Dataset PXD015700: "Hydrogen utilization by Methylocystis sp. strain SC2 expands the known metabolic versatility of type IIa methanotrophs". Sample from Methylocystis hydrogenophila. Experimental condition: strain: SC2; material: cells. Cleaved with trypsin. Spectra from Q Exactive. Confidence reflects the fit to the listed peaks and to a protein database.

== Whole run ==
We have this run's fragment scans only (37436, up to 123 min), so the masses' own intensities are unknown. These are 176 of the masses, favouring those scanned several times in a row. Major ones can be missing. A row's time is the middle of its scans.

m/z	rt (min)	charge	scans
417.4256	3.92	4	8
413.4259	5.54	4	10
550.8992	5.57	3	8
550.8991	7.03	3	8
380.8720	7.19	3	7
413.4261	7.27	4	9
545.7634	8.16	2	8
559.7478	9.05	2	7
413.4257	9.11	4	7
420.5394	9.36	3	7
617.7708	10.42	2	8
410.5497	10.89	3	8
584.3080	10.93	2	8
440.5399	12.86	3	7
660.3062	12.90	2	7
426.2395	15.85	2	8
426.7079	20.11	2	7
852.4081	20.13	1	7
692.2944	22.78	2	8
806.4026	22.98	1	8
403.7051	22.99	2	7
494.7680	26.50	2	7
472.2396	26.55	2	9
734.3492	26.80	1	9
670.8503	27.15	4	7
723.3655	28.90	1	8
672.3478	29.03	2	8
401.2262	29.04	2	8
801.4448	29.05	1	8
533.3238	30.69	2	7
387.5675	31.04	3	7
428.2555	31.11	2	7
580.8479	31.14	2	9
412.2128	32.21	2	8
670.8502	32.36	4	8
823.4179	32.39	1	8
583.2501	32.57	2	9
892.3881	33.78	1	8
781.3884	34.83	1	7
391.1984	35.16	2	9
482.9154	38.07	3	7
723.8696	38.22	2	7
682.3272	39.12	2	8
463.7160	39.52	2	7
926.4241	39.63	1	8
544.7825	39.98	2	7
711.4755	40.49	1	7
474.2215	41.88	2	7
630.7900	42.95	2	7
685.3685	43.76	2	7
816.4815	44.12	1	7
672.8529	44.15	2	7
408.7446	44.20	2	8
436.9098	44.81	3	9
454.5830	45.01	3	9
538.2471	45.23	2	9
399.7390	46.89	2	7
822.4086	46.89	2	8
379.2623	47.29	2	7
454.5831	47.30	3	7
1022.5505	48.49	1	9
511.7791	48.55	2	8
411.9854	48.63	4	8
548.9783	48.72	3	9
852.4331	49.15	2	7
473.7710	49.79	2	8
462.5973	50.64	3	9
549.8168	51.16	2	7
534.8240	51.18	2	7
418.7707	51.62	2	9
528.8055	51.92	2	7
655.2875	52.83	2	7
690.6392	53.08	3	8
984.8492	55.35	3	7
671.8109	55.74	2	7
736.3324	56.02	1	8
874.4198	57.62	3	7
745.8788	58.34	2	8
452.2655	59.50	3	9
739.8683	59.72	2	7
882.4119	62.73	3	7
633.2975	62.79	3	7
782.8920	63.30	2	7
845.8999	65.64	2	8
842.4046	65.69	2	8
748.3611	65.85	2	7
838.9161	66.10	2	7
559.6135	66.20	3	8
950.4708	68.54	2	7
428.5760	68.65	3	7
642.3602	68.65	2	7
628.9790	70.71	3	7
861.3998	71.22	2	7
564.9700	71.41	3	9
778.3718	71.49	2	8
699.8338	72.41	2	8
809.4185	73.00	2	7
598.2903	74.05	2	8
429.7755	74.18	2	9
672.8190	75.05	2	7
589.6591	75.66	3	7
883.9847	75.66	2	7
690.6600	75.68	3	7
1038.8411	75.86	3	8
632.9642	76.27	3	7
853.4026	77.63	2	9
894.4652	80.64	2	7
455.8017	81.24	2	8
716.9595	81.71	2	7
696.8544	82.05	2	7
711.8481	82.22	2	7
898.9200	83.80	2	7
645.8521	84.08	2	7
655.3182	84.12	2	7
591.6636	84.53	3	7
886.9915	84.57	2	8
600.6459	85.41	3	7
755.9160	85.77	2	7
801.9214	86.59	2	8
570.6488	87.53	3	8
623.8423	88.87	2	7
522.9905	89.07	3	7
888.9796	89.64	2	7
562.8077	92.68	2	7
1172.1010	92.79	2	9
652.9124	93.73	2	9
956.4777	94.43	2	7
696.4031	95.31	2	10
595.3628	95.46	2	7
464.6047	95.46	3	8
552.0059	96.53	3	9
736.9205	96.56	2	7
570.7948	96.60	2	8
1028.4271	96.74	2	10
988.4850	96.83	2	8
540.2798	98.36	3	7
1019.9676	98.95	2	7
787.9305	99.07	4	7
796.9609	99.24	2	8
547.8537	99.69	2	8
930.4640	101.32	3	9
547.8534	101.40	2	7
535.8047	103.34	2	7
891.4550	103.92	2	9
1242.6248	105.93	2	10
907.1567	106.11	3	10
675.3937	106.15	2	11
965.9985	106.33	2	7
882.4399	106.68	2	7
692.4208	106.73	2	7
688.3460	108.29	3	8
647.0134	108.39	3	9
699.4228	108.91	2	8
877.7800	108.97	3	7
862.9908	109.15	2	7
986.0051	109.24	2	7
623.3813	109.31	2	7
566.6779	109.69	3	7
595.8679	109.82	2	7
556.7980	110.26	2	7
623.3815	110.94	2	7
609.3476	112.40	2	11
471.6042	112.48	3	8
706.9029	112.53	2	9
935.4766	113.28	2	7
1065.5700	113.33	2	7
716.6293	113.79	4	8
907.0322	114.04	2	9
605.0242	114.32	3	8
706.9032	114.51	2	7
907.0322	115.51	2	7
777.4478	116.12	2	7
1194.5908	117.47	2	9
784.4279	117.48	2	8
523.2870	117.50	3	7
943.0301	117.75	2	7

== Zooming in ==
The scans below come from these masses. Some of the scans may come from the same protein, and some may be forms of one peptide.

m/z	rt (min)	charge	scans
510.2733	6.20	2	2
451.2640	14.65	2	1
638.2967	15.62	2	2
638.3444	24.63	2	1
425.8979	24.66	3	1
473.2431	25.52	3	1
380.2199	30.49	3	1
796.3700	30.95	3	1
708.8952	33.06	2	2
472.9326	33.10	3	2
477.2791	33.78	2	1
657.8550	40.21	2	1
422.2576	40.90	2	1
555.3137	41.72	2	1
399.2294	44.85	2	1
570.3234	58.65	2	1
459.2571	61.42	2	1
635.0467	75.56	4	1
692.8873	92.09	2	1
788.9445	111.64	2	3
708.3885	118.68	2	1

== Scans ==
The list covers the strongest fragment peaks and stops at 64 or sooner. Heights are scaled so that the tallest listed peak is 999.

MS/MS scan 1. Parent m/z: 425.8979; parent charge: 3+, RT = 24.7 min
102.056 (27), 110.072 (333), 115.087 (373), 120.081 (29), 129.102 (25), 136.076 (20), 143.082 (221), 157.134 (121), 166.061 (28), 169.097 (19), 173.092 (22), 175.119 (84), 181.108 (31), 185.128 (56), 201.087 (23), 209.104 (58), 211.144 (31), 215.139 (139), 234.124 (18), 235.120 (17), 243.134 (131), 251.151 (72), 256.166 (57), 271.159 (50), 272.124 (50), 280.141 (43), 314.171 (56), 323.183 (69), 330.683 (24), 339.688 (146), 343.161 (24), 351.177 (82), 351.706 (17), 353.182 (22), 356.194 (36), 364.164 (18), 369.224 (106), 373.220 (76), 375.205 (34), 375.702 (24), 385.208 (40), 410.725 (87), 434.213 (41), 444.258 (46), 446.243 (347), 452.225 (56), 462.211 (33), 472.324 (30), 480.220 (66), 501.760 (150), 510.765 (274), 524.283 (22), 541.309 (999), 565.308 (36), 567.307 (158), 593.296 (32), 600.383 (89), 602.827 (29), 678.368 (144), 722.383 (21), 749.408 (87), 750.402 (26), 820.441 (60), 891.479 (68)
Match: AALEAAAHPAPTR
ID confidence: 99%
Competing matches: nothing close
What each peak is:
102.056 27 Imm-E
110.072 333 Imm-H
115.087 373 a2
120.081 29 ?
129.102 25 ?
136.076 20 ?
143.082 221 b2
157.134 121 int AL-CO
166.061 28 ?
169.097 19 int PA
173.092 22 int EA-CO
175.119 84 y1
181.108 31 int AH-CO
185.128 56 int AL
201.087 23 int EA
209.104 58 int AH
211.144 31 ?
215.139 139 int LE-CO
234.124 18 ?
235.120 17 int HP
243.134 131 int LE
251.151 72 ?
256.166 57 b3
271.159 50 y5^2
272.124 50 int EAA
280.141 43 int AAH
314.171 56 int ALE
323.183 69 ?
330.683 24 y6-H2O^2
339.688 146 y6^2
343.161 24 int EAAA
351.177 82 int AAAH
351.706 17 ?
353.182 22 ?
356.194 36 y3-NH3
364.164 18 ?
369.224 106 ?
373.220 76 y3
375.205 34 y7^2
375.702 24 ?
385.208 40 b4
410.725 87 y8^2
434.213 41 ?
444.258 46 y4
446.243 347 y9^2
452.225 56 ?
462.211 33 ?
472.324 30 ?
480.220 66 ?
501.760 150 y10-H2O^2
510.765 274 y10^2
524.283 22 y5-NH3
541.309 999 y5
565.308 36 ?
567.307 158 y11^2
593.296 32 ?
600.383 89 ?
602.827 29 y12^2
678.368 144 y6
722.383 21 ?
749.408 87 y7
750.402 26 ?
820.441 60 y8
891.479 68 y9

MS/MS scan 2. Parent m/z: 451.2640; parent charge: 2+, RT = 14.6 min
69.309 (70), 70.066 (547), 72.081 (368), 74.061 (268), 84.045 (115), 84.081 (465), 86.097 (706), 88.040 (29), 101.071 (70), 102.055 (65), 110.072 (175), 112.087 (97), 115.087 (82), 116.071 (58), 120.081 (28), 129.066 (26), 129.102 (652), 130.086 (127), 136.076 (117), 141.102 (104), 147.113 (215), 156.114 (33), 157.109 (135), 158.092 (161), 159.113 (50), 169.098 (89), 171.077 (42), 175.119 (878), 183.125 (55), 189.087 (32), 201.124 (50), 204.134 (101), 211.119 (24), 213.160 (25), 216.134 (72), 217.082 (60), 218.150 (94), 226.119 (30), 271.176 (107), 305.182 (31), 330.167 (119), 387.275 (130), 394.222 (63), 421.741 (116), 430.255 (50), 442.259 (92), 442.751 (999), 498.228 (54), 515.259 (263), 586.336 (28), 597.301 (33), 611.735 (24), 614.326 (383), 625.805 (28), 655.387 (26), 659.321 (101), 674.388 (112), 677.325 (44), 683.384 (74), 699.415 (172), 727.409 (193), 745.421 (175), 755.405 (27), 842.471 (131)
Match: RASAEVIR
ID confidence: 95%
Competing matches: nothing close
What each peak is:
69.309 70 ?
70.066 547 ?
72.081 368 Imm-V
74.061 268 ?
84.045 115 Imm-E-H2O
84.081 465 ?
86.097 706 Imm-L/I
88.040 29 ?
101.071 70 ?
102.055 65 Imm-E
110.072 175 ?
112.087 97 Imm-R-NH3
115.087 82 ?
116.071 58 ?
120.081 28 ?
129.066 26 ?
129.102 652 ?
130.086 127 ?
136.076 117 ?
141.102 104 ?
147.113 215 ?
156.114 33 ?
157.109 135 y1-H2O
158.092 161 y1-NH3
159.113 50 ?
169.098 89 ?
171.077 42 ?
175.119 878 y1
183.125 55 ?
189.087 32 ?
201.124 50 ?
204.134 101 ?
211.119 24 b2-NH3
213.160 25 int VI
216.134 72 ?
217.082 60 ?
218.150 94 ?
226.119 30 ?
271.176 107 y2-NH3
305.182 31 ?
330.167 119 ?
387.275 130 y3
394.222 63 ?
421.741 116 ?
430.255 50 ?
442.259 92 precursor-H2O^2
442.751 999 precursor-NH3^2
498.228 54 b5-NH3
515.259 263 b5
586.336 28 ?
597.301 33 b6-NH3
611.735 24 ?
614.326 383 b6
625.805 28 ?
655.387 26 ?
659.321 101 ?
674.388 112 y6
677.325 44 ?
683.384 74 ?
699.415 172 a7
727.409 193 b7
745.421 175 y7
755.405 27 ?
842.471 131 ?

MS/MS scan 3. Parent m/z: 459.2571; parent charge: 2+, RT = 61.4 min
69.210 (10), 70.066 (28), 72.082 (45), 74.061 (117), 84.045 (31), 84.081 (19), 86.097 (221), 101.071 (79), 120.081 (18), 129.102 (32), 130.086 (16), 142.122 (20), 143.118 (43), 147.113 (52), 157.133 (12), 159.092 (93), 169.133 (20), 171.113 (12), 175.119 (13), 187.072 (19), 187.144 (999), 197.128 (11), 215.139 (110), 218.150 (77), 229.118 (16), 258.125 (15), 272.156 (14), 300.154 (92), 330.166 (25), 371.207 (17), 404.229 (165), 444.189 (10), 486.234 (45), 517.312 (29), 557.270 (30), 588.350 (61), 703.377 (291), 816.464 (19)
Match: TLDAIWAK
ID confidence: 99%
Competing matches: nothing close
What each peak is:
69.210 10 ?
70.066 28 ?
72.082 45 ?
74.061 117 a1
84.045 31 ?
84.081 19 Imm-K-NH3
86.097 221 Imm-L/I
101.071 79 ?
120.081 18 ?
129.102 32 y1-H2O
130.086 16 y1-NH3
142.122 20 ?
143.118 43 ?
147.113 52 y1
157.133 12 ?
159.092 93 Imm-W
169.133 20 ?
171.113 12 ?
175.119 13 ?
187.072 19 int DA
187.144 999 a2
197.128 11 b2-H2O
215.139 110 b2
218.150 77 y2
229.118 16 int LD
258.125 15 int WA
272.156 14 ?
300.154 92 int LDA
330.166 25 b3
371.207 17 int AIW
404.229 165 y3
444.189 10 ?
486.234 45 int DAIW
517.312 29 y4
557.270 30 ?
588.350 61 y5
703.377 291 y6
816.464 19 y7

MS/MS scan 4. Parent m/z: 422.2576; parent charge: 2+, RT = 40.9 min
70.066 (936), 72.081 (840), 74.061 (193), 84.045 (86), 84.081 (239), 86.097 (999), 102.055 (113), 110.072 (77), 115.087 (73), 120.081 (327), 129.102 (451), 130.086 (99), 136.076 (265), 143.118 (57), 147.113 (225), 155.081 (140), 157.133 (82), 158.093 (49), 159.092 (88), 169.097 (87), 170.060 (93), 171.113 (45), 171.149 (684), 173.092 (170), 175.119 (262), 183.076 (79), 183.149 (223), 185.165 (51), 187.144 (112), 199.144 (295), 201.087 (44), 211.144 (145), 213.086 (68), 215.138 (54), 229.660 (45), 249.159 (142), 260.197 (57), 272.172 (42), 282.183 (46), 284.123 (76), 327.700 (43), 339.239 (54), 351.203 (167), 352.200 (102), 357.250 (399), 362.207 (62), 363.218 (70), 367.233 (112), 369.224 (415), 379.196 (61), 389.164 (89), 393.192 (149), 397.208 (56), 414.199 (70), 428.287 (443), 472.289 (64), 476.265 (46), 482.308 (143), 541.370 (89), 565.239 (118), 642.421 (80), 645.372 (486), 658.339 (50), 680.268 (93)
Match: VVYIPPR
ID confidence: 60%
Competing matches: VVYLPPR (prob. 35%)
Leucine and isoleucine cannot be told apart here.
What each peak is (first sequence):
70.066 936 Imm-P
72.081 840 Imm-V
74.061 193 ?
84.045 86 ?
84.081 239 ?
86.097 999 Imm-L/I
102.055 113 ?
110.072 77 ?
115.087 73 ?
120.081 327 ?
129.102 451 ?
130.086 99 ?
136.076 265 Imm-Y
143.118 57 ?
147.113 225 ?
155.081 140 ?
157.133 82 ?
158.093 49 y1-NH3
159.092 88 ?
169.097 87 ?
170.060 93 ?
171.113 45 ?
171.149 684 a2
173.092 170 ?
175.119 262 y1
183.076 79 ?
183.149 223 int IP-CO
185.165 51 ?
187.144 112 ?
199.144 295 b2
201.087 44 ?
211.144 145 int IP
213.086 68 ?
215.138 54 ?
229.660 45 ?
249.159 142 ?
260.197 57 ?
272.172 42 y2
282.183 46 ?
284.123 76 ?
327.700 43 ?
339.239 54 ?
351.203 167 ?
352.200 102 y3-NH3
357.250 399 ?
362.207 62 b3
363.218 70 ?
367.233 112 ?
369.224 415 y3
379.196 61 ?
389.164 89 ?
393.192 149 ?
397.208 56 ?
414.199 70 ?
428.287 443 ?
472.289 64 ?
476.265 46 ?
482.308 143 y4
541.370 89 ?
565.239 118 ?
642.421 80 ?
645.372 486 y5
658.339 50 ?
680.268 93 ?
Further peaks fit a co-eluting peptide: EATLAPLK/2 at m/z 421.75, with 147.113 -> y1; 201.087 -> b2; 260.197 -> y2; 357.250 -> y3; 428.287 -> y4; 541.370 -> y5; 642.421 -> y6

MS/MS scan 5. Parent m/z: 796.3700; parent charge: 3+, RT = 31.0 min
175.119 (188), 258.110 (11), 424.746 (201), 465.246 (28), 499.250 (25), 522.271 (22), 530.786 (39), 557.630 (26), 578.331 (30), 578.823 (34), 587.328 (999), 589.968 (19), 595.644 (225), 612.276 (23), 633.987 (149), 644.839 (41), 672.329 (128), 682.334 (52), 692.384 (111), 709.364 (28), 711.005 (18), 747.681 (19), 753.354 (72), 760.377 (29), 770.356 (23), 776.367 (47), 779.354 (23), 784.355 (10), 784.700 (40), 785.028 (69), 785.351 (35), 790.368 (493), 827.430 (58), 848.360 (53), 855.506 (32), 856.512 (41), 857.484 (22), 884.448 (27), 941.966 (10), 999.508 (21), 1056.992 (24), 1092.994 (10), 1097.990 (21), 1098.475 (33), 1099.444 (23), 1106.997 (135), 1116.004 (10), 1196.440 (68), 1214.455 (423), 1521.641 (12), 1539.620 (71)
Match: EQDDDNPREDLPDRPVSPHR
ID confidence: 90%
Competing matches: nothing close
What each peak is:
175.119 188 y1
258.110 11 b2
424.746 201 y7^2
465.246 28 ?
499.250 25 ?
522.271 22 y9-NH3^2
530.786 39 y9^2
557.630 26 ?
578.331 30 ?
578.823 34 ?
587.328 999 y10^2
589.968 19 ?
595.644 225 ?
612.276 23 ?
633.987 149 ?
644.839 41 y11^2
672.329 128 y17^3
682.334 52 ?
692.384 111 y6
709.364 28 y12^2
711.005 18 ?
747.681 19 ?
753.354 72 y19^3
760.377 29 ?
770.356 23 ?
776.367 47 ?
779.354 23 ?
784.355 10 ?
784.700 40 ?
785.028 69 ?
785.351 35 ?
790.368 493 precursor-H2O^3
827.430 58 y14-NH3^2
848.360 53 b14^2
855.506 32 ?
856.512 41 ?
857.484 22 ?
884.448 27 y15-NH3^2
941.966 10 y16-NH3^2
999.508 21 ?
1056.992 24 y18-NH3^2
1092.994 10 ?
1097.990 21 b19-H2O^2
1098.475 33 b19-NH3^2
1099.444 23 ?
1106.997 135 b19^2
1116.004 10 ?
1196.440 68 b10-H2O
1214.455 423 b10
1521.641 12 ?
1539.620 71 b13

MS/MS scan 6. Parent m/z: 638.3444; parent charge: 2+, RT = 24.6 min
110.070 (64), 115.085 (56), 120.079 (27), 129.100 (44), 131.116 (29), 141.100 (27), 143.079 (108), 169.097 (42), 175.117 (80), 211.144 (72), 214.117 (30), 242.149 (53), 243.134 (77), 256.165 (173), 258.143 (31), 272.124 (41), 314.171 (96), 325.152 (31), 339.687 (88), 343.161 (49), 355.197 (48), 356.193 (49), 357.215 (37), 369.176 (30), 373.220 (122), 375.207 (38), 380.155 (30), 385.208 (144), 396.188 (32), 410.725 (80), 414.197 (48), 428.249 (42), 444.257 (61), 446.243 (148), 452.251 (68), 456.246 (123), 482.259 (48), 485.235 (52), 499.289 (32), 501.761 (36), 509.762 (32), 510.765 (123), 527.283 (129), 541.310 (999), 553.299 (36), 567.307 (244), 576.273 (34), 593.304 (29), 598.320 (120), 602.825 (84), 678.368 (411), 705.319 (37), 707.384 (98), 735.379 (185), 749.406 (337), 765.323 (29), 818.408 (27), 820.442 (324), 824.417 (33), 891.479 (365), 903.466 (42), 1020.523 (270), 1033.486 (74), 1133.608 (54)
The same neutral mass as scan 1, at another charge and at about the same time. The peaks in common include scan 1's y7^2, y8, y8^2, y9, y9^2, y10^2, y11^2 and y12^2.
Match: AALEAAAHPAPTR
ID confidence: 99%
Competing matches: nothing close
What each peak is:
110.070 64 Imm-H
115.085 56 a2
120.079 27 ?
129.100 44 ?
131.116 29 ?
141.100 27 ?
143.079 108 b2
169.097 42 int PA
175.117 80 y1
211.144 72 ?
214.117 30 int AAA
242.149 53 ?
243.134 77 int LE
256.165 173 b3
258.143 31 ?
272.124 41 int EAA
314.171 96 int ALE
325.152 31 ?
339.687 88 y6^2
343.161 49 int EAAA
355.197 48 ?
356.193 49 y3-NH3
357.215 37 a4
369.176 30 ?
373.220 122 y3
375.207 38 y7^2
380.155 30 ?
385.208 144 b4
396.188 32 ?
410.725 80 y8^2
414.197 48 ?
428.249 42 a5
444.257 61 y4
446.243 148 y9^2
452.251 68 ?
456.246 123 b5
482.259 48 ?
485.235 52 ?
499.289 32 a6
501.761 36 y10-H2O^2
509.762 32 ?
510.765 123 y10^2
527.283 129 b6
541.310 999 y5
553.299 36 ?
567.307 244 y11^2
576.273 34 ?
593.304 29 ?
598.320 120 b7
602.825 84 y12^2
678.368 411 y6
705.319 37 ?
707.384 98 a8
735.379 185 b8
749.406 337 y7
765.323 29 ?
818.408 27 ?
820.442 324 y8
824.417 33 ?
891.479 365 y9
903.466 42 b10
1020.523 270 y10
1033.486 74 ?
1133.608 54 y11

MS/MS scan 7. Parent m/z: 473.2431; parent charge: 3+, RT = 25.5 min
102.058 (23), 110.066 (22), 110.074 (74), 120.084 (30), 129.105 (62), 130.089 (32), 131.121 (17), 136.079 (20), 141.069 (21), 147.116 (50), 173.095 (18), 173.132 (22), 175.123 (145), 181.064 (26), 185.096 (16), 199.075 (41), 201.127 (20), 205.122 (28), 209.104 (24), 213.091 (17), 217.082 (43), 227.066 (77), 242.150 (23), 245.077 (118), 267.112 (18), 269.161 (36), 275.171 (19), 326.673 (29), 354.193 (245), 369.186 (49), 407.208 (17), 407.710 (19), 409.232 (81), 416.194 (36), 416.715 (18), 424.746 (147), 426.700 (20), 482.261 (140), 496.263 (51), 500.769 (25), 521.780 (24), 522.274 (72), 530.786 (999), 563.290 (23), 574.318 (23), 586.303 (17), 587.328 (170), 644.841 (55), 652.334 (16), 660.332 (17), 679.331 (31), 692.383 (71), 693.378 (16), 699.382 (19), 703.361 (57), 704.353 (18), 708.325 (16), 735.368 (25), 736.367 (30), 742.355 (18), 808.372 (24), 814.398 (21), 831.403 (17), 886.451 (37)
Compared with scan 5, the neutral mass is about 969.38 Da lighter. Recurring here: that scan's y6, y7^2, y9^2, y10^2 and y11^2. Shifted by that mass: scan 5's b10 to 245.077 (b2 here).
Match: EDLPDRPVSPHR
ID confidence: 99%
Competing matches: nothing close
What each peak is:
102.058 23 ?
110.066 22 ?
110.074 74 ?
120.084 30 ?
129.105 62 ?
130.089 32 ?
131.121 17 ?
136.079 20 ?
141.069 21 ?
147.116 50 ?
173.095 18 ?
173.132 22 ?
175.123 145 ?
181.064 26 ?
185.096 16 ?
199.075 41 ?
201.127 20 ?
205.122 28 ?
209.104 24 ?
213.091 17 ?
217.082 43 a2
227.066 77 b2-H2O
242.150 23 ?
245.077 118 b2
267.112 18 ?
269.161 36 ?
275.171 19 ?
326.673 29 ?
354.193 245 y9^3
369.186 49 int PDR
407.208 17 ?
407.710 19 ?
409.232 81 y3
416.194 36 ?
416.715 18 ?
424.746 147 y7^2
426.700 20 ?
482.261 140 y8^2
496.263 51 y4
500.769 25 ?
521.780 24 y9-H2O^2
522.274 72 y9-NH3^2
530.786 999 y9^2
563.290 23 ?
574.318 23 ?
586.303 17 ?
587.328 170 y10^2
644.841 55 y11^2
652.334 16 ?
660.332 17 ?
679.331 31 ?
692.383 71 y6
693.378 16 ?
699.382 19 ?
703.361 57 ?
704.353 18 ?
708.325 16 b6-H2O
735.368 25 ?
736.367 30 ?
742.355 18 ?
808.372 24 ?
814.398 21 ?
831.403 17 ?
886.451 37 ?

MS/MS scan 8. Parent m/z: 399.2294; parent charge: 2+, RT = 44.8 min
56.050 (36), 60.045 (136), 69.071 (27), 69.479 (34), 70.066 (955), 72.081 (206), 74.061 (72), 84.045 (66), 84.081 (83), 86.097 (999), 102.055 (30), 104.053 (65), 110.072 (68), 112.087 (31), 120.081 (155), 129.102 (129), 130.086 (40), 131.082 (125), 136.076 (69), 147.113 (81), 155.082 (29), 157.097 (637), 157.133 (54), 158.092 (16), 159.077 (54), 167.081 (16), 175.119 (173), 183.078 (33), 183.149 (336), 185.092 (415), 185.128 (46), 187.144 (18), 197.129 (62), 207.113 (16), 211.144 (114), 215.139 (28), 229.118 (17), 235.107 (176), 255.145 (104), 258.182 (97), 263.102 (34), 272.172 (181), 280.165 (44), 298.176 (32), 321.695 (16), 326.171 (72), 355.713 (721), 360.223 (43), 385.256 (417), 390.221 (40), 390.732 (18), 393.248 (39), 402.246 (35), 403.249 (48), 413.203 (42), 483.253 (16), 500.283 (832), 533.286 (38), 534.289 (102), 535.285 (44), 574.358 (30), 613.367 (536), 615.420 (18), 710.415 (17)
Match: SPLDPLR
ID confidence: 75%
Competing matches: nothing close
What each peak is:
56.050 36 ?
60.045 136 a1
69.071 27 ?
69.479 34 ?
70.066 955 Imm-P
72.081 206 ?
74.061 72 ?
84.045 66 ?
84.081 83 ?
86.097 999 Imm-L/I
102.055 30 ?
104.053 65 ?
110.072 68 ?
112.087 31 Imm-R-NH3
120.081 155 ?
129.102 129 ?
130.086 40 ?
131.082 125 ?
136.076 69 ?
147.113 81 ?
155.082 29 ?
157.097 637 a2
157.133 54 ?
158.092 16 y1-NH3
159.077 54 ?
167.081 16 b2-H2O
175.119 173 y1
183.078 33 ?
183.149 336 int PL-CO
185.092 415 b2
185.128 46 ?
187.144 18 ?
197.129 62 ?
207.113 16 ?
211.144 114 int PL
215.139 28 ?
229.118 17 int LD
235.107 176 ?
255.145 104 ?
258.182 97 ?
263.102 34 ?
272.172 181 ?
280.165 44 b3-H2O
298.176 32 b3
321.695 16 ?
326.171 72 int PLD
355.713 721 y6^2
360.223 43 ?
385.256 417 y3
390.221 40 precursor-H2O^2
390.732 18 ?
393.248 39 ?
402.246 35 ?
403.249 48 ?
413.203 42 b4
483.253 16 y4-NH3
500.283 832 y4
533.286 38 ?
534.289 102 ?
535.285 44 ?
574.358 30 ?
613.367 536 y5
615.420 18 ?
710.415 17 y6

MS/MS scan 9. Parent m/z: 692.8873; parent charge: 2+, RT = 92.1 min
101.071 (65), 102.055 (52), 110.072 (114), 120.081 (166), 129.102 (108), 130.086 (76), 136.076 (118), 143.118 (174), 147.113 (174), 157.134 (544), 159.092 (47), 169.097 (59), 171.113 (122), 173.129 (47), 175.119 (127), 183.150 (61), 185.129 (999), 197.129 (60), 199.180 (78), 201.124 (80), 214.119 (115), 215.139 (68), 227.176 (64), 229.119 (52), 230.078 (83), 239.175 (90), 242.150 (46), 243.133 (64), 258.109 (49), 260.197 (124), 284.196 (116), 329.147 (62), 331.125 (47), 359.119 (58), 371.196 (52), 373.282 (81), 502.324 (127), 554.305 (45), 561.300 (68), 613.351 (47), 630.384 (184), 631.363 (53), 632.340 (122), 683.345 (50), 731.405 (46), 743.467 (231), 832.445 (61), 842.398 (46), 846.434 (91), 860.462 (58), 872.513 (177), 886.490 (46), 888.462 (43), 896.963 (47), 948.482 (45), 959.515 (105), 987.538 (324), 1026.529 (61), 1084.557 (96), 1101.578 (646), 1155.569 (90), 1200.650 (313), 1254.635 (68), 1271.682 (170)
Match: IAVNDELQELLK
ID confidence: 99%
Competing matches: nothing close
What each peak is:
101.071 65 Imm-Q
102.055 52 Imm-E
110.072 114 ?
120.081 166 ?
129.102 108 y1-H2O
130.086 76 y1-NH3
136.076 118 ?
143.118 174 int AV-CO
147.113 174 y1
157.134 544 a2
159.092 47 ?
169.097 59 ?
171.113 122 int AV
173.129 47 ?
175.119 127 ?
183.150 61 ?
185.129 999 b2
197.129 60 ?
199.180 78 int LL-CO
201.124 80 ?
214.119 115 int VN
215.139 68 int EL-CO
227.176 64 int LL
229.119 52 ?
230.078 83 int ND
239.175 90 ?
242.150 46 int LQ
243.133 64 int EL
258.109 49 int QE
260.197 124 y2
284.196 116 b3
329.147 62 int VND
331.125 47 ?
359.119 58 int NDE
371.196 52 ?
373.282 81 y3
502.324 127 y4
554.305 45 ?
561.300 68 ?
613.351 47 y5-NH3
630.384 184 y5
631.363 53 ?
632.340 122 ?
683.345 50 ?
731.405 46 ?
743.467 231 y6
832.445 61 ?
842.398 46 ?
846.434 91 ?
860.462 58 ?
872.513 177 y7
886.490 46 ?
888.462 43 ?
896.963 47 ?
948.482 45 ?
959.515 105 ?
987.538 324 y8
1026.529 61 ?
1084.557 96 y9-NH3
1101.578 646 y9
1155.569 90 ?
1200.650 313 y10
1254.635 68 ?
1271.682 170 y11
Further peaks fit a co-eluting peptide: LAALHPQEVISDQLVETELEHEIR/4 at m/z 693.11, with 175.119 -> y1; 554.305 -> y4; 683.345 -> y5; 860.462 -> b8; 1026.529 -> y8; 1155.569 -> y9; 1254.635 -> y10

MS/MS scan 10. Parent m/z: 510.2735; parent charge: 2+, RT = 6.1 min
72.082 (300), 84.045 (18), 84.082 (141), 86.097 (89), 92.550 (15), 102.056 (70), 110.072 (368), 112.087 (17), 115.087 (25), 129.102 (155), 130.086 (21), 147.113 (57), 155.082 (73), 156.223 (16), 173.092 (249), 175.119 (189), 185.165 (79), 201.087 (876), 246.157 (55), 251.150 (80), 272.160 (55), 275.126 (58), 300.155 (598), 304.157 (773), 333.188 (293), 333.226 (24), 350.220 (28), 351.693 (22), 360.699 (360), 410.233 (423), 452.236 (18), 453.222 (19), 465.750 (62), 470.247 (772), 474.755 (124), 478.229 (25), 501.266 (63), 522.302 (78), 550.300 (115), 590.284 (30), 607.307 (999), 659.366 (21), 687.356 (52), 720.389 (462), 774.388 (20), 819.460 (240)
Match: AEVIHHSAR
ID confidence: 99%
Competing matches: nothing close
What each peak is:
72.082 300 Imm-V
84.045 18 Imm-E-H2O
84.082 141 ?
86.097 89 Imm-L/I
92.550 15 ?
102.056 70 Imm-E
110.072 368 Imm-H
112.087 17 Imm-R-NH3
115.087 25 ?
129.102 155 ?
130.086 21 ?
147.113 57 ?
155.082 73 ?
156.223 16 ?
173.092 249 a2
175.119 189 y1
185.165 79 ?
201.087 876 b2
246.157 55 y2
251.150 80 int IH
272.160 55 a3
275.126 58 int HH
300.155 598 b3
304.157 773 y5^2
333.188 293 y3
333.226 24 ?
350.220 28 int VIH
351.693 22 y6-H2O^2
360.699 360 y6^2
410.233 423 y7^2
452.236 18 y4-H2O
453.222 19 y4-NH3
465.750 62 y8-H2O^2
470.247 772 y4
474.755 124 y8^2
478.229 25 ?
501.266 63 precursor-H2O^2
522.302 78 a5
550.300 115 b5
590.284 30 y5-NH3
607.307 999 y5
659.366 21 a6
687.356 52 b6
720.389 462 y6
774.388 20 b7
819.460 240 y7

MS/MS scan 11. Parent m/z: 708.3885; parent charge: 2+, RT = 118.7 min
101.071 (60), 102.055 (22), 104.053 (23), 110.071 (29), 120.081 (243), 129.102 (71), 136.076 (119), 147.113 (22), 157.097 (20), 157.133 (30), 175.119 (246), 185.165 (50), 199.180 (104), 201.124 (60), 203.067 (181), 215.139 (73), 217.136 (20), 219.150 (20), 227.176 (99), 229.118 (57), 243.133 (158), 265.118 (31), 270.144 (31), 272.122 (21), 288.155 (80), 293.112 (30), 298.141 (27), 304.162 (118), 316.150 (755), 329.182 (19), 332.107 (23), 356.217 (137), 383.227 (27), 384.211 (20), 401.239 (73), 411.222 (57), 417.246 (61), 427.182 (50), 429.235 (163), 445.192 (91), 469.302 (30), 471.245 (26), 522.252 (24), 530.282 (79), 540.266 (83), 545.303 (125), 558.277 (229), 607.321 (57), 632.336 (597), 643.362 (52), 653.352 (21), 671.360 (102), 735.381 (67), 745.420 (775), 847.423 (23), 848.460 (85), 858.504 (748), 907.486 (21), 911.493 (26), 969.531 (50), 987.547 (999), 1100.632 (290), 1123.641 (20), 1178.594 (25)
Match: SDLLEIISQLER
ID confidence: 99%
Competing matches: nothing close
What each peak is:
101.071 60 Imm-Q
102.055 22 Imm-E
104.053 23 ?
110.071 29 ?
120.081 243 ?
129.102 71 ?
136.076 119 ?
147.113 22 ?
157.097 20 ?
157.133 30 ?
175.119 246 y1
185.165 50 ?
199.180 104 int LL-CO
201.124 60 int IS
203.067 181 b2
215.139 73 int LE-CO
217.136 20 ?
219.150 20 ?
227.176 99 int LL
229.118 57 int DL
243.133 158 int LE
265.118 31 ?
270.144 31 ?
272.122 21 ?
288.155 80 a3
293.112 30 ?
298.141 27 b3-H2O
304.162 118 y2
316.150 755 b3
329.182 19 int ISQ
332.107 23 ?
356.217 137 int LLE
383.227 27 ?
384.211 20 ?
401.239 73 a4
411.222 57 b4-H2O
417.246 61 y3
427.182 50 ?
429.235 163 b4
445.192 91 ?
469.302 30 int LLEI
471.245 26 int DLLE
522.252 24 ?
530.282 79 a5
540.266 83 b5-H2O
545.303 125 y4
558.277 229 b5
607.321 57 ?
632.336 597 y5
643.362 52 a6
653.352 21 b6-H2O
671.360 102 b6
735.381 67 ?
745.420 775 y6
847.423 23 ?
848.460 85 ?
858.504 748 y7
907.486 21 ?
911.493 26 ?
969.531 50 y8-H2O
987.547 999 y8
1100.632 290 y9
1123.641 20 ?
1178.594 25 ?

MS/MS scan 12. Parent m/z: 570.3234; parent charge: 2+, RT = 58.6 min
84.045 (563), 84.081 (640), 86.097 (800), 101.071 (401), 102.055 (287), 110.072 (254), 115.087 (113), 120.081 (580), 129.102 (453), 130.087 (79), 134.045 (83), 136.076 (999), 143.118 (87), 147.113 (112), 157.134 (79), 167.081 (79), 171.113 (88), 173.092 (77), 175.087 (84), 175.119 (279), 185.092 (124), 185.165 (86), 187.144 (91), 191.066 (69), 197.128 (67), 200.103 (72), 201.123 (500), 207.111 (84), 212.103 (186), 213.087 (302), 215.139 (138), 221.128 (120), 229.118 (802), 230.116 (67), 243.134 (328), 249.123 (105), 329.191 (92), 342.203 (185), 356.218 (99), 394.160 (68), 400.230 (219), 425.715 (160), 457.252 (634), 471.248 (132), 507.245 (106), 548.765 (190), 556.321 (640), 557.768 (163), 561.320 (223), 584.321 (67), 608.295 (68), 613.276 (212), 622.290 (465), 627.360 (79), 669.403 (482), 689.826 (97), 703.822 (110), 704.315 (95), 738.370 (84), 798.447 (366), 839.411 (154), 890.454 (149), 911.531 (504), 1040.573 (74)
Match: VELEIVGPQR
ID confidence: 99%
Competing matches: nothing close
What each peak is:
84.045 563 Imm-E-H2O
84.081 640 ?
86.097 800 Imm-L/I
101.071 401 Imm-Q
102.055 287 Imm-E
110.072 254 ?
115.087 113 ?
120.081 580 ?
129.102 453 ?
130.087 79 ?
134.045 83 ?
136.076 999 ?
143.118 87 ?
147.113 112 ?
157.134 79 ?
167.081 79 ?
171.113 88 ?
173.092 77 ?
175.087 84 ?
175.119 279 y1
185.092 124 ?
185.165 86 ?
187.144 91 ?
191.066 69 ?
197.128 67 ?
200.103 72 ?
201.123 500 a2
207.111 84 ?
212.103 186 ?
213.087 302 ?
215.139 138 ?
221.128 120 ?
229.118 802 b2
230.116 67 ?
243.134 328 ?
249.123 105 ?
329.191 92 ?
342.203 185 b3
356.218 99 int LEI
394.160 68 ?
400.230 219 y3
425.715 160 ?
457.252 634 y4
471.248 132 b4
507.245 106 ?
548.765 190 ?
556.321 640 y5
557.768 163 ?
561.320 223 precursor-H2O^2
584.321 67 ?
608.295 68 ?
613.276 212 ?
622.290 465 ?
627.360 79 ?
669.403 482 y6
689.826 97 ?
703.822 110 ?
704.315 95 ?
738.370 84 ?
798.447 366 y7
839.411 154 ?
890.454 149 ?
911.531 504 y8
1040.573 74 y9

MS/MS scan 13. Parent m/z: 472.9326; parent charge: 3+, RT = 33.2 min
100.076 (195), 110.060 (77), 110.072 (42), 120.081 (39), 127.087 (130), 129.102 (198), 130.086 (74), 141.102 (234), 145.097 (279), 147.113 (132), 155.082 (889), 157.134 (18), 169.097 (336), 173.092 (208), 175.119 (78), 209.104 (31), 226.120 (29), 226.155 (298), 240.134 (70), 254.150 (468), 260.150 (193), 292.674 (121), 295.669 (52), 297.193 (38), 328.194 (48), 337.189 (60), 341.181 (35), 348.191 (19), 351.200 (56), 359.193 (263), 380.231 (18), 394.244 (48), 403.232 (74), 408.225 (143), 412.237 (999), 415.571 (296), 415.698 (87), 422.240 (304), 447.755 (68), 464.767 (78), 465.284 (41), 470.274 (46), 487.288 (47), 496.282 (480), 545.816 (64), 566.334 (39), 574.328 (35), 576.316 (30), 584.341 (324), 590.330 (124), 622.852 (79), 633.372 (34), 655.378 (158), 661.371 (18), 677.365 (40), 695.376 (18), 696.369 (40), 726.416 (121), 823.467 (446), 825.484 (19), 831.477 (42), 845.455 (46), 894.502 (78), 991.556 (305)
Match: ATPGVPAPAAPKPDK
ID confidence: 99%
Competing matches: nothing close
What each peak is:
100.076 195 ?
110.060 77 ?
110.072 42 ?
120.081 39 ?
127.087 130 ?
129.102 198 y1-H2O
130.086 74 y1-NH3
141.102 234 int PA-CO
145.097 279 a2
147.113 132 y1
155.082 889 b2-H2O
157.134 18 ?
169.097 336 int PA
173.092 208 b2
175.119 78 ?
209.104 31 ?
226.120 29 ?
226.155 298 int PK
240.134 70 int APA
254.150 468 int PGV
260.150 193 ?
292.674 121 y5^2
295.669 52 ?
297.193 38 int APK
328.194 48 y6^2
337.189 60 int PAPA
341.181 35 y3-H2O
348.191 19 ?
351.200 56 int PGVP
359.193 263 y3
380.231 18 ?
394.244 48 int APKP
403.232 74 y8-H2O^2
408.225 143 b5-H2O
412.237 999 y8^2
415.571 296 y13^3
415.698 87 ?
422.240 304 int PGVPA
447.755 68 y9^2
464.767 78 ?
465.284 41 int PAAPK
470.274 46 ?
487.288 47 y4
496.282 480 y10^2
545.816 64 y11^2
566.334 39 y5-H2O
574.328 35 y12^2
576.316 30 b7-H2O
584.341 324 y5
590.330 124 ?
622.852 79 y13^2
633.372 34 ?
655.378 158 y6
661.371 18 ?
677.365 40 ?
695.376 18 ?
696.369 40 ?
726.416 121 y7
823.467 446 y8
825.484 19 ?
831.477 42 ?
845.455 46 ?
894.502 78 y9
991.556 305 y10

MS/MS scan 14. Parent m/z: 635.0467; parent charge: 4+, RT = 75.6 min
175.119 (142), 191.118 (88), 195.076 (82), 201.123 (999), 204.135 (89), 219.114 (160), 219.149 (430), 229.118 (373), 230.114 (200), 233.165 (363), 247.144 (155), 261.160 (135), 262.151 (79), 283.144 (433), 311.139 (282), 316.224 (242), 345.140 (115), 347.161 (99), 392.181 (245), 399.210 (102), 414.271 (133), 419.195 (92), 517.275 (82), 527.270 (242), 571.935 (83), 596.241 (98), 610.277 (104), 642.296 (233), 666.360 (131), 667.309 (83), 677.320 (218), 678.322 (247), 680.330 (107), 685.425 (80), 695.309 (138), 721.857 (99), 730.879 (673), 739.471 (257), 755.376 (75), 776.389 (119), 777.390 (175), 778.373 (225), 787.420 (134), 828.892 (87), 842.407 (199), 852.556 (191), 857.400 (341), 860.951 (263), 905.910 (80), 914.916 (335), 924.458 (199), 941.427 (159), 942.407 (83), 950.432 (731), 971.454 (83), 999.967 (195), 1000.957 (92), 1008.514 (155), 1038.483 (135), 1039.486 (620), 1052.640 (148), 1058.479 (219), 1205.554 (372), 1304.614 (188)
Match: DLYFVADGTGGHVFSESLDQHSR
ID confidence: 99%
Competing matches: nothing close
What each peak is:
175.119 142 y1
191.118 88 ?
195.076 82 ?
201.123 999 a2
204.135 89 ?
219.114 160 ?
219.149 430 int FV-CO
229.118 373 b2
230.114 200 ?
233.165 363 ?
247.144 155 int FV
261.160 135 ?
262.151 79 y2
283.144 433 int YF-CO
311.139 282 int YF
316.224 242 ?
345.140 115 int ADGT
347.161 99 ?
392.181 245 b3
399.210 102 y3
414.271 133 ?
419.195 92 ?
517.275 82 ?
527.270 242 y4
571.935 83 y16^3
596.241 98 ?
610.277 104 y17^3
642.296 233 y5
666.360 131 ?
667.309 83 ?
677.320 218 ?
678.322 247 ?
680.330 107 ?
685.425 80 ?
695.309 138 ?
721.857 99 ?
730.879 673 ?
739.471 257 ?
755.376 75 y6
776.389 119 ?
777.390 175 ?
778.373 225 y14^2
787.420 134 ?
828.892 87 y15^2
842.407 199 y7
852.556 191 ?
857.400 341 y16^2
860.951 263 ?
905.910 80 y17-H2O^2
914.916 335 y17^2
924.458 199 ?
941.427 159 y18-H2O^2
942.407 83 ?
950.432 731 y18^2
971.454 83 y8
999.967 195 y19^2
1000.957 92 ?
1008.514 155 ?
1038.483 135 ?
1039.486 620 ?
1052.640 148 ?
1058.479 219 y9
1205.554 372 y10
1304.614 188 y11

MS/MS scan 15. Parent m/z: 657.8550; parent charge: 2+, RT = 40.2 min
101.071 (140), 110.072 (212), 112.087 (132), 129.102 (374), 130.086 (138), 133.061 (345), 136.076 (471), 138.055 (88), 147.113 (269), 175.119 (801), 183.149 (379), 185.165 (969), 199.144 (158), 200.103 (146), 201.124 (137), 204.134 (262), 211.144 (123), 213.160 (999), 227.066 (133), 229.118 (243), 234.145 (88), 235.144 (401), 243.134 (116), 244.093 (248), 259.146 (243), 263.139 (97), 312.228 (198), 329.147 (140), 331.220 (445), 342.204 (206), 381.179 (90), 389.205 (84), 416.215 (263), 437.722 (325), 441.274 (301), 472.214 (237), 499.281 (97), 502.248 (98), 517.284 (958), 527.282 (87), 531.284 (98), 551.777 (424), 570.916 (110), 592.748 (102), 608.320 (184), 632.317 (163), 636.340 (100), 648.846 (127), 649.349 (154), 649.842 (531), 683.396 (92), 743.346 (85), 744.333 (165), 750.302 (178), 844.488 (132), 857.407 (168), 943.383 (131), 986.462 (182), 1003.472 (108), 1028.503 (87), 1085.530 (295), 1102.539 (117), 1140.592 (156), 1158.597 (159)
Match: none found

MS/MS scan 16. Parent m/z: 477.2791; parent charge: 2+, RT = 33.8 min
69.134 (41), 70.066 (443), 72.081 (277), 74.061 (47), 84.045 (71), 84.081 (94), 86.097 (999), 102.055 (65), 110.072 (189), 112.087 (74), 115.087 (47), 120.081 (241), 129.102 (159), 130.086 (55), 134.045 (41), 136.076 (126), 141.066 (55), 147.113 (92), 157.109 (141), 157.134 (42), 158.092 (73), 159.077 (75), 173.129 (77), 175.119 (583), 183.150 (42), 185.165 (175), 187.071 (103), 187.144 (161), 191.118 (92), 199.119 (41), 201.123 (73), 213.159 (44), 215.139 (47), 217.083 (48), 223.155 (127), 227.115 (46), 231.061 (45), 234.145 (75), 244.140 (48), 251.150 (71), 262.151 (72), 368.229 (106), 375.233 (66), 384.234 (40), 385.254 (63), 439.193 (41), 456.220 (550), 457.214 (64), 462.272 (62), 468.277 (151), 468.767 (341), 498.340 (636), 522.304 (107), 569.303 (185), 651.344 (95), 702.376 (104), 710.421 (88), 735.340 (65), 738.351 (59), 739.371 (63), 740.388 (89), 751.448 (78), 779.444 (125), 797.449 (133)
Match: RSPDLPLR
ID confidence: 99%
Competing matches: nothing close
What each peak is:
69.134 41 ?
70.066 443 Imm-P
72.081 277 ?
74.061 47 ?
84.045 71 ?
84.081 94 ?
86.097 999 Imm-L/I
102.055 65 ?
110.072 189 ?
112.087 74 Imm-R-NH3
115.087 47 ?
120.081 241 ?
129.102 159 ?
130.086 55 ?
134.045 41 ?
136.076 126 ?
141.066 55 ?
147.113 92 ?
157.109 141 y1-H2O
157.134 42 ?
158.092 73 y1-NH3
159.077 75 ?
173.129 77 ?
175.119 583 y1
183.150 42 ?
185.165 175 ?
187.071 103 ?
187.144 161 ?
191.118 92 ?
199.119 41 ?
201.123 73 ?
213.159 44 ?
215.139 47 ?
217.083 48 ?
223.155 127 ?
227.115 46 b2-NH3
231.061 45 ?
234.145 75 ?
244.140 48 b2
251.150 71 ?
262.151 72 ?
368.229 106 y3-NH3
375.233 66 ?
384.234 40 ?
385.254 63 y3
439.193 41 b4-NH3
456.220 550 b4
457.214 64 ?
462.272 62 ?
468.277 151 precursor-H2O^2
468.767 341 precursor-NH3^2
498.340 636 y4
522.304 107 ?
569.303 185 b5
651.344 95 ?
702.376 104 ?
710.421 88 y6
735.340 65 ?
738.351 59 ?
739.371 63 ?
740.388 89 ?
751.448 78 a7
779.444 125 b7
797.449 133 y7

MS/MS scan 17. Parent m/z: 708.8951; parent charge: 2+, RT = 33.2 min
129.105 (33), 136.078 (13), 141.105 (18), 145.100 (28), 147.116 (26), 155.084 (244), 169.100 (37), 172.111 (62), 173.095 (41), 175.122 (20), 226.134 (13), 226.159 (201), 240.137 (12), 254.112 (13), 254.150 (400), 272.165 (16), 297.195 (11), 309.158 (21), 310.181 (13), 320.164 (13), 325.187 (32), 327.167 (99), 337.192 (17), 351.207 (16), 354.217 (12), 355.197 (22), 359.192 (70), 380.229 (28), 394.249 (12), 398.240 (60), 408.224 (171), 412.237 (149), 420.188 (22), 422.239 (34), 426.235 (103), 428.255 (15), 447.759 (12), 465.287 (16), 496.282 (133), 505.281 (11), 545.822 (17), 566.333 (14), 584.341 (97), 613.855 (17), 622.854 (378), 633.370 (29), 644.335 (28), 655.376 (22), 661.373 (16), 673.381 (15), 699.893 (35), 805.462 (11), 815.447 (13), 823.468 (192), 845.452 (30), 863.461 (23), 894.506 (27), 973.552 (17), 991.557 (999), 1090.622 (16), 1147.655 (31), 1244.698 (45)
Same neutral mass as scan 13, in a different charge state and at about the same time. Shared peaks include scan 13's y8, y8^2, y9, y9^2, y10, y10^2, y11^2 and y13^2.
Match: ATPGVPAPAAPKPDK
ID confidence: 99%
Competing matches: nothing close
What each peak is:
129.105 33 ?
136.078 13 ?
141.105 18 ?
145.100 28 ?
147.116 26 ?
155.084 244 ?
169.100 37 ?
172.111 62 ?
173.095 41 ?
175.122 20 ?
226.134 13 ?
226.159 201 ?
240.137 12 ?
254.112 13 ?
254.150 400 int PGV
272.165 16 ?
297.195 11 ?
309.158 21 b4-H2O
310.181 13 ?
320.164 13 ?
325.187 32 int GVPA
327.167 99 b4
337.192 17 ?
351.207 16 ?
354.217 12 ?
355.197 22 y7-NH3^2
359.192 70 y3
380.229 28 ?
394.249 12 ?
398.240 60 a5
408.224 171 b5-H2O
412.237 149 y8^2
420.188 22 ?
422.239 34 int PGVPA
426.235 103 b5
428.255 15 ?
447.759 12 y9^2
465.287 16 ?
496.282 133 y10^2
505.281 11 b6-H2O
545.822 17 y11^2
566.333 14 y5-H2O
584.341 97 y5
613.855 17 y13-H2O^2
622.854 378 y13^2
633.370 29 ?
644.335 28 ?
655.376 22 y6
661.373 16 ?
673.381 15 y14^2
699.893 35 precursor-H2O^2
805.462 11 y8-H2O
815.447 13 b10-H2O
823.468 192 y8
845.452 30 ?
863.461 23 ?
894.506 27 y9
973.552 17 y10-H2O
991.557 999 y10
1090.622 16 y11
1147.655 31 y12
1244.698 45 y13

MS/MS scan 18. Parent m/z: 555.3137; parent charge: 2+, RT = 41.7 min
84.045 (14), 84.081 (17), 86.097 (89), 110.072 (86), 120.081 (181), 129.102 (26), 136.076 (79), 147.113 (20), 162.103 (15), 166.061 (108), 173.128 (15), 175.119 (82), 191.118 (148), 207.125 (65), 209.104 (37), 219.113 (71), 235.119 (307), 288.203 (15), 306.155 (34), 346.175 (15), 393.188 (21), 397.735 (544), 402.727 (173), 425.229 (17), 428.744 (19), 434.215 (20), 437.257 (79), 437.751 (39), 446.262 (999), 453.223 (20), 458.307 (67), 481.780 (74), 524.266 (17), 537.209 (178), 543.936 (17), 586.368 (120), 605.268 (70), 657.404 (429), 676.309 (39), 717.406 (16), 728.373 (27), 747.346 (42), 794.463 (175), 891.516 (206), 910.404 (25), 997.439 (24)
Match: FAPHAQGLLR
ID confidence: 99%
Competing matches: nothing close
What each peak is:
84.045 14 Imm-Q-NH3
84.081 17 ?
86.097 89 Imm-L/I
110.072 86 Imm-H
120.081 181 Imm-F
129.102 26 ?
136.076 79 ?
147.113 20 ?
162.103 15 ?
166.061 108 ?
173.128 15 ?
175.119 82 y1
191.118 148 a2
207.125 65 int PH-CO
209.104 37 int HA
219.113 71 b2
235.119 307 int PH
288.203 15 y2
306.155 34 int APH
346.175 15 ?
393.188 21 ?
397.735 544 y7^2
402.727 173 ?
425.229 17 a4
428.744 19 ?
434.215 20 int PHAQ
437.257 79 ?
437.751 39 y8-NH3^2
446.262 999 y8^2
453.223 20 b4
458.307 67 y4
481.780 74 y9^2
524.266 17 b5
537.209 178 ?
543.936 17 ?
586.368 120 y5
605.268 70 ?
657.404 429 y6
676.309 39 ?
717.406 16 ?
728.373 27 ?
747.346 42 ?
794.463 175 y7
891.516 206 y8
910.404 25 ?
997.439 24 ?

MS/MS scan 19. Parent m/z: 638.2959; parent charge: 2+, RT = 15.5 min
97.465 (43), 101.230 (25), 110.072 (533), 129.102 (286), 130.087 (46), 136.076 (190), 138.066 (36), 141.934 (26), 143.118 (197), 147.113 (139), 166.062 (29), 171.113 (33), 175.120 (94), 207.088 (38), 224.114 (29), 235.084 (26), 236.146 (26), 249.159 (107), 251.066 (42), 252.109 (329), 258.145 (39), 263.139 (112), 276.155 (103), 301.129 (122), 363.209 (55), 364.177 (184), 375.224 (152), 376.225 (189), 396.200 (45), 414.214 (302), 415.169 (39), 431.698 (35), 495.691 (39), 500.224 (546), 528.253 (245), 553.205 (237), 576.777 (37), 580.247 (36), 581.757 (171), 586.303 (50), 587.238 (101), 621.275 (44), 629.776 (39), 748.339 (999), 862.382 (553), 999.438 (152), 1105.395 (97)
Match: IYHNPAC[Carbamidomethyl]GTSR
ID confidence: 99%
Competing matches: nothing close
What each peak is:
97.465 43 ?
101.230 25 ?
110.072 533 Imm-H
129.102 286 ?
130.087 46 ?
136.076 190 Imm-Y
138.066 36 ?
141.934 26 ?
143.118 197 ?
147.113 139 ?
166.062 29 ?
171.113 33 ?
175.120 94 y1
207.088 38 ?
224.114 29 int HN-CO
235.084 26 ?
236.146 26 ?
249.159 107 a2
251.066 42 ?
252.109 329 int HN
258.145 39 ?
263.139 112 ?
276.155 103 ?
301.129 122 int YH
363.209 55 ?
364.177 184 ?
375.224 152 ?
376.225 189 ?
396.200 45 b3-H2O
414.214 302 b3
415.169 39 int YHN
431.698 35 y8^2
495.691 39 ?
500.224 546 y9^2
528.253 245 b4
553.205 237 ?
576.777 37 ?
580.247 36 y5
581.757 171 y10^2
586.303 50 ?
587.238 101 ?
621.275 44 ?
629.776 39 precursor-NH3^2
748.339 999 y7
862.382 553 y8
999.438 152 y9
1105.395 97 ?

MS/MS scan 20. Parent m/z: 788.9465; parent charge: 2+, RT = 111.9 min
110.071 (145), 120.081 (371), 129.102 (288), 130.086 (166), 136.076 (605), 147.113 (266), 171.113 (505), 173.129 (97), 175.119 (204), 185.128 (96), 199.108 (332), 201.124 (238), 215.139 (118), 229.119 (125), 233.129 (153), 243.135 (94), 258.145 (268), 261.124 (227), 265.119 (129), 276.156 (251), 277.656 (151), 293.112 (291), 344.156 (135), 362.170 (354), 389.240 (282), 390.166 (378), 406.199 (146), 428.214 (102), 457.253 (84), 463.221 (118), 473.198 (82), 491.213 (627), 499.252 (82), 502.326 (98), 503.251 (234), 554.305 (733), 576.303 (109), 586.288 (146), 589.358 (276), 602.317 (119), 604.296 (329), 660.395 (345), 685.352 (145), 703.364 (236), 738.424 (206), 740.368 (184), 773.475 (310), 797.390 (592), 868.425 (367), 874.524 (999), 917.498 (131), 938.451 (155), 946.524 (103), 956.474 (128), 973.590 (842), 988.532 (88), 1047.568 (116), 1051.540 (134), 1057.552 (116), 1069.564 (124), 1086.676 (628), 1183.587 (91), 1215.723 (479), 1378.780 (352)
Match: no confident match

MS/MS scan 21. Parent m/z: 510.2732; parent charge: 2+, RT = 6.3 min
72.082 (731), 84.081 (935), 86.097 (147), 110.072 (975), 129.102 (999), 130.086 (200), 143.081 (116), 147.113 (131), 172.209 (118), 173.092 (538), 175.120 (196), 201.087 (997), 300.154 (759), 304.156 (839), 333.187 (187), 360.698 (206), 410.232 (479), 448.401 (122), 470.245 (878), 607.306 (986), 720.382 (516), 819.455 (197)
Same precursor as scan 10 and at about the same time. Shared peaks include that scan's y3, y4, y5, y5^2, y6, y6^2, y7 and y7^2.
Match: AEVIHHSAR
ID confidence: 99%
Competing matches: nothing close
What each peak is:
72.082 731 Imm-V
84.081 935 ?
86.097 147 Imm-L/I
110.072 975 Imm-H
129.102 999 ?
130.086 200 ?
143.081 116 ?
147.113 131 ?
172.209 118 ?
173.092 538 a2
175.120 196 y1
201.087 997 b2
300.154 759 b3
304.156 839 y5^2
333.187 187 y3
360.698 206 y6^2
410.232 479 y7^2
448.401 122 ?
470.245 878 y4
607.306 986 y5
720.382 516 y6
819.455 197 y7

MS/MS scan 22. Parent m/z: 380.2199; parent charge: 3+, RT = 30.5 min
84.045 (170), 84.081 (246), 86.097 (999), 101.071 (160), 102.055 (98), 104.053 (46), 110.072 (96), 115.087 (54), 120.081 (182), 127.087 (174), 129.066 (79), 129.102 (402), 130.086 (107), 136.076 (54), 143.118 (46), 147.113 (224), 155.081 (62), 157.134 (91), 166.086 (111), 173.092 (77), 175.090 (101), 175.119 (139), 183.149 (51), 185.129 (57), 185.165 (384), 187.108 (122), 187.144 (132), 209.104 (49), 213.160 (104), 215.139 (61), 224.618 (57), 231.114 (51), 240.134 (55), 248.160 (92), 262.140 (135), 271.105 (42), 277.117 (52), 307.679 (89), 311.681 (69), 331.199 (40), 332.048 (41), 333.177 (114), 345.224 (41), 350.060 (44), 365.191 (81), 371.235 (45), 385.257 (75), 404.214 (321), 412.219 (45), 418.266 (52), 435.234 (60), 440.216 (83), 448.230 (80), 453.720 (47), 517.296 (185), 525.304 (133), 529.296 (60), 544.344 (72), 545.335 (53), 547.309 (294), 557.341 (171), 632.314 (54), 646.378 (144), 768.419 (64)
Match: LKEPGPLAADK
ID confidence: 99%
Competing matches: nothing close
What each peak is:
84.045 170 Imm-E-H2O
84.081 246 Imm-K-NH3
86.097 999 Imm-L/I
101.071 160 ?
102.055 98 Imm-E
104.053 46 ?
110.072 96 ?
115.087 54 ?
120.081 182 ?
127.087 174 ?
129.066 79 ?
129.102 402 y1-H2O
130.086 107 y1-NH3
136.076 54 ?
143.118 46 ?
147.113 224 y1
155.081 62 ?
157.134 91 ?
166.086 111 ?
173.092 77 ?
175.090 101 ?
175.119 139 ?
183.149 51 ?
185.129 57 ?
185.165 384 ?
187.108 122 ?
187.144 132 ?
209.104 49 ?
213.160 104 ?
215.139 61 ?
224.618 57 ?
231.114 51 ?
240.134 55 ?
248.160 92 ?
262.140 135 y2
271.105 42 ?
277.117 52 ?
307.679 89 y6^2
311.681 69 b6^2
331.199 40 ?
332.048 41 ?
333.177 114 y3
345.224 41 ?
350.060 44 ?
365.191 81 ?
371.235 45 ?
385.257 75 ?
404.214 321 y4
412.219 45 int KEPG
418.266 52 ?
435.234 60 ?
440.216 83 ?
448.230 80 ?
453.720 47 ?
517.296 185 y5
525.304 133 b5
529.296 60 ?
544.344 72 ?
545.335 53 ?
547.309 294 ?
557.341 171 ?
632.314 54 ?
646.378 144 ?
768.419 64 y8

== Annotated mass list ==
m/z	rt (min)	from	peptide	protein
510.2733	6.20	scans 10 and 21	AEVIHHSAR	greA
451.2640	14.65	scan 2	RASAEVIR	greA
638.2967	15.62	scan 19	IYHNPAC[Carbamidomethyl]GTSR	arsC
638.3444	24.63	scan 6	AALEAAAHPAPTR	mltG
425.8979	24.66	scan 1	AALEAAAHPAPTR	mltG
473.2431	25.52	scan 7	EDLPDRPVSPHR	greA
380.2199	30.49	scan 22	LKEPGPLAADK	mltG
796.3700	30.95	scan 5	EQDDDNPREDLPDRPVSPHR	greA
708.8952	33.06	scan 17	ATPGVPAPAAPKPDK	mltG
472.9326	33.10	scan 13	ATPGVPAPAAPKPDK	mltG
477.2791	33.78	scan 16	RSPDLPLR	mltG
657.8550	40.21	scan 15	unassigned	-
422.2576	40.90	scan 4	VVYIPPR (I or L uncertain)	mltG
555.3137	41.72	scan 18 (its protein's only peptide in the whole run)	FAPHAQGLLR	DoxX family membrane protein (A0ABX6ECB0) (rests on one peptide)
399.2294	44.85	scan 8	SPLDPLR (uncertain)	-
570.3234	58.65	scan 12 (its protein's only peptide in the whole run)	VELEIVGPQR	SDR family oxidoreductase (A0A3G8M6K5) (rests on one peptide)
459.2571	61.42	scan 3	TLDAIWAK	mltG
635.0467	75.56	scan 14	DLYFVADGTGGHVFSESLDQHSR	mltG
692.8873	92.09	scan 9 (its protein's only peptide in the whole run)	IAVNDELQELLK	rsmH (rests on one peptide)
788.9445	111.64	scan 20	unassigned	-
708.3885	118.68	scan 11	SDLLEIISQLER	mltG

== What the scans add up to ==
- Scans 1, 3, 4, 6, 11, 13, 14, 16, 17 and 22: 8 peptides of Endolytic murein transglycosylase (mltG, A0A3G8M9G3, Methylocystis rosea). These scans cover residues 370-399, 513-528, 618-653 and 673-687 of its 907 residues.
- Scans 2, 5, 7, 10 and 21: 4 peptides of Transcription elongation factor GreA (greA, A0ABX6EJR4, Methylocystis rosea). These scans cover residues 8-27, 75-82 and 142-150 of its 155 residues.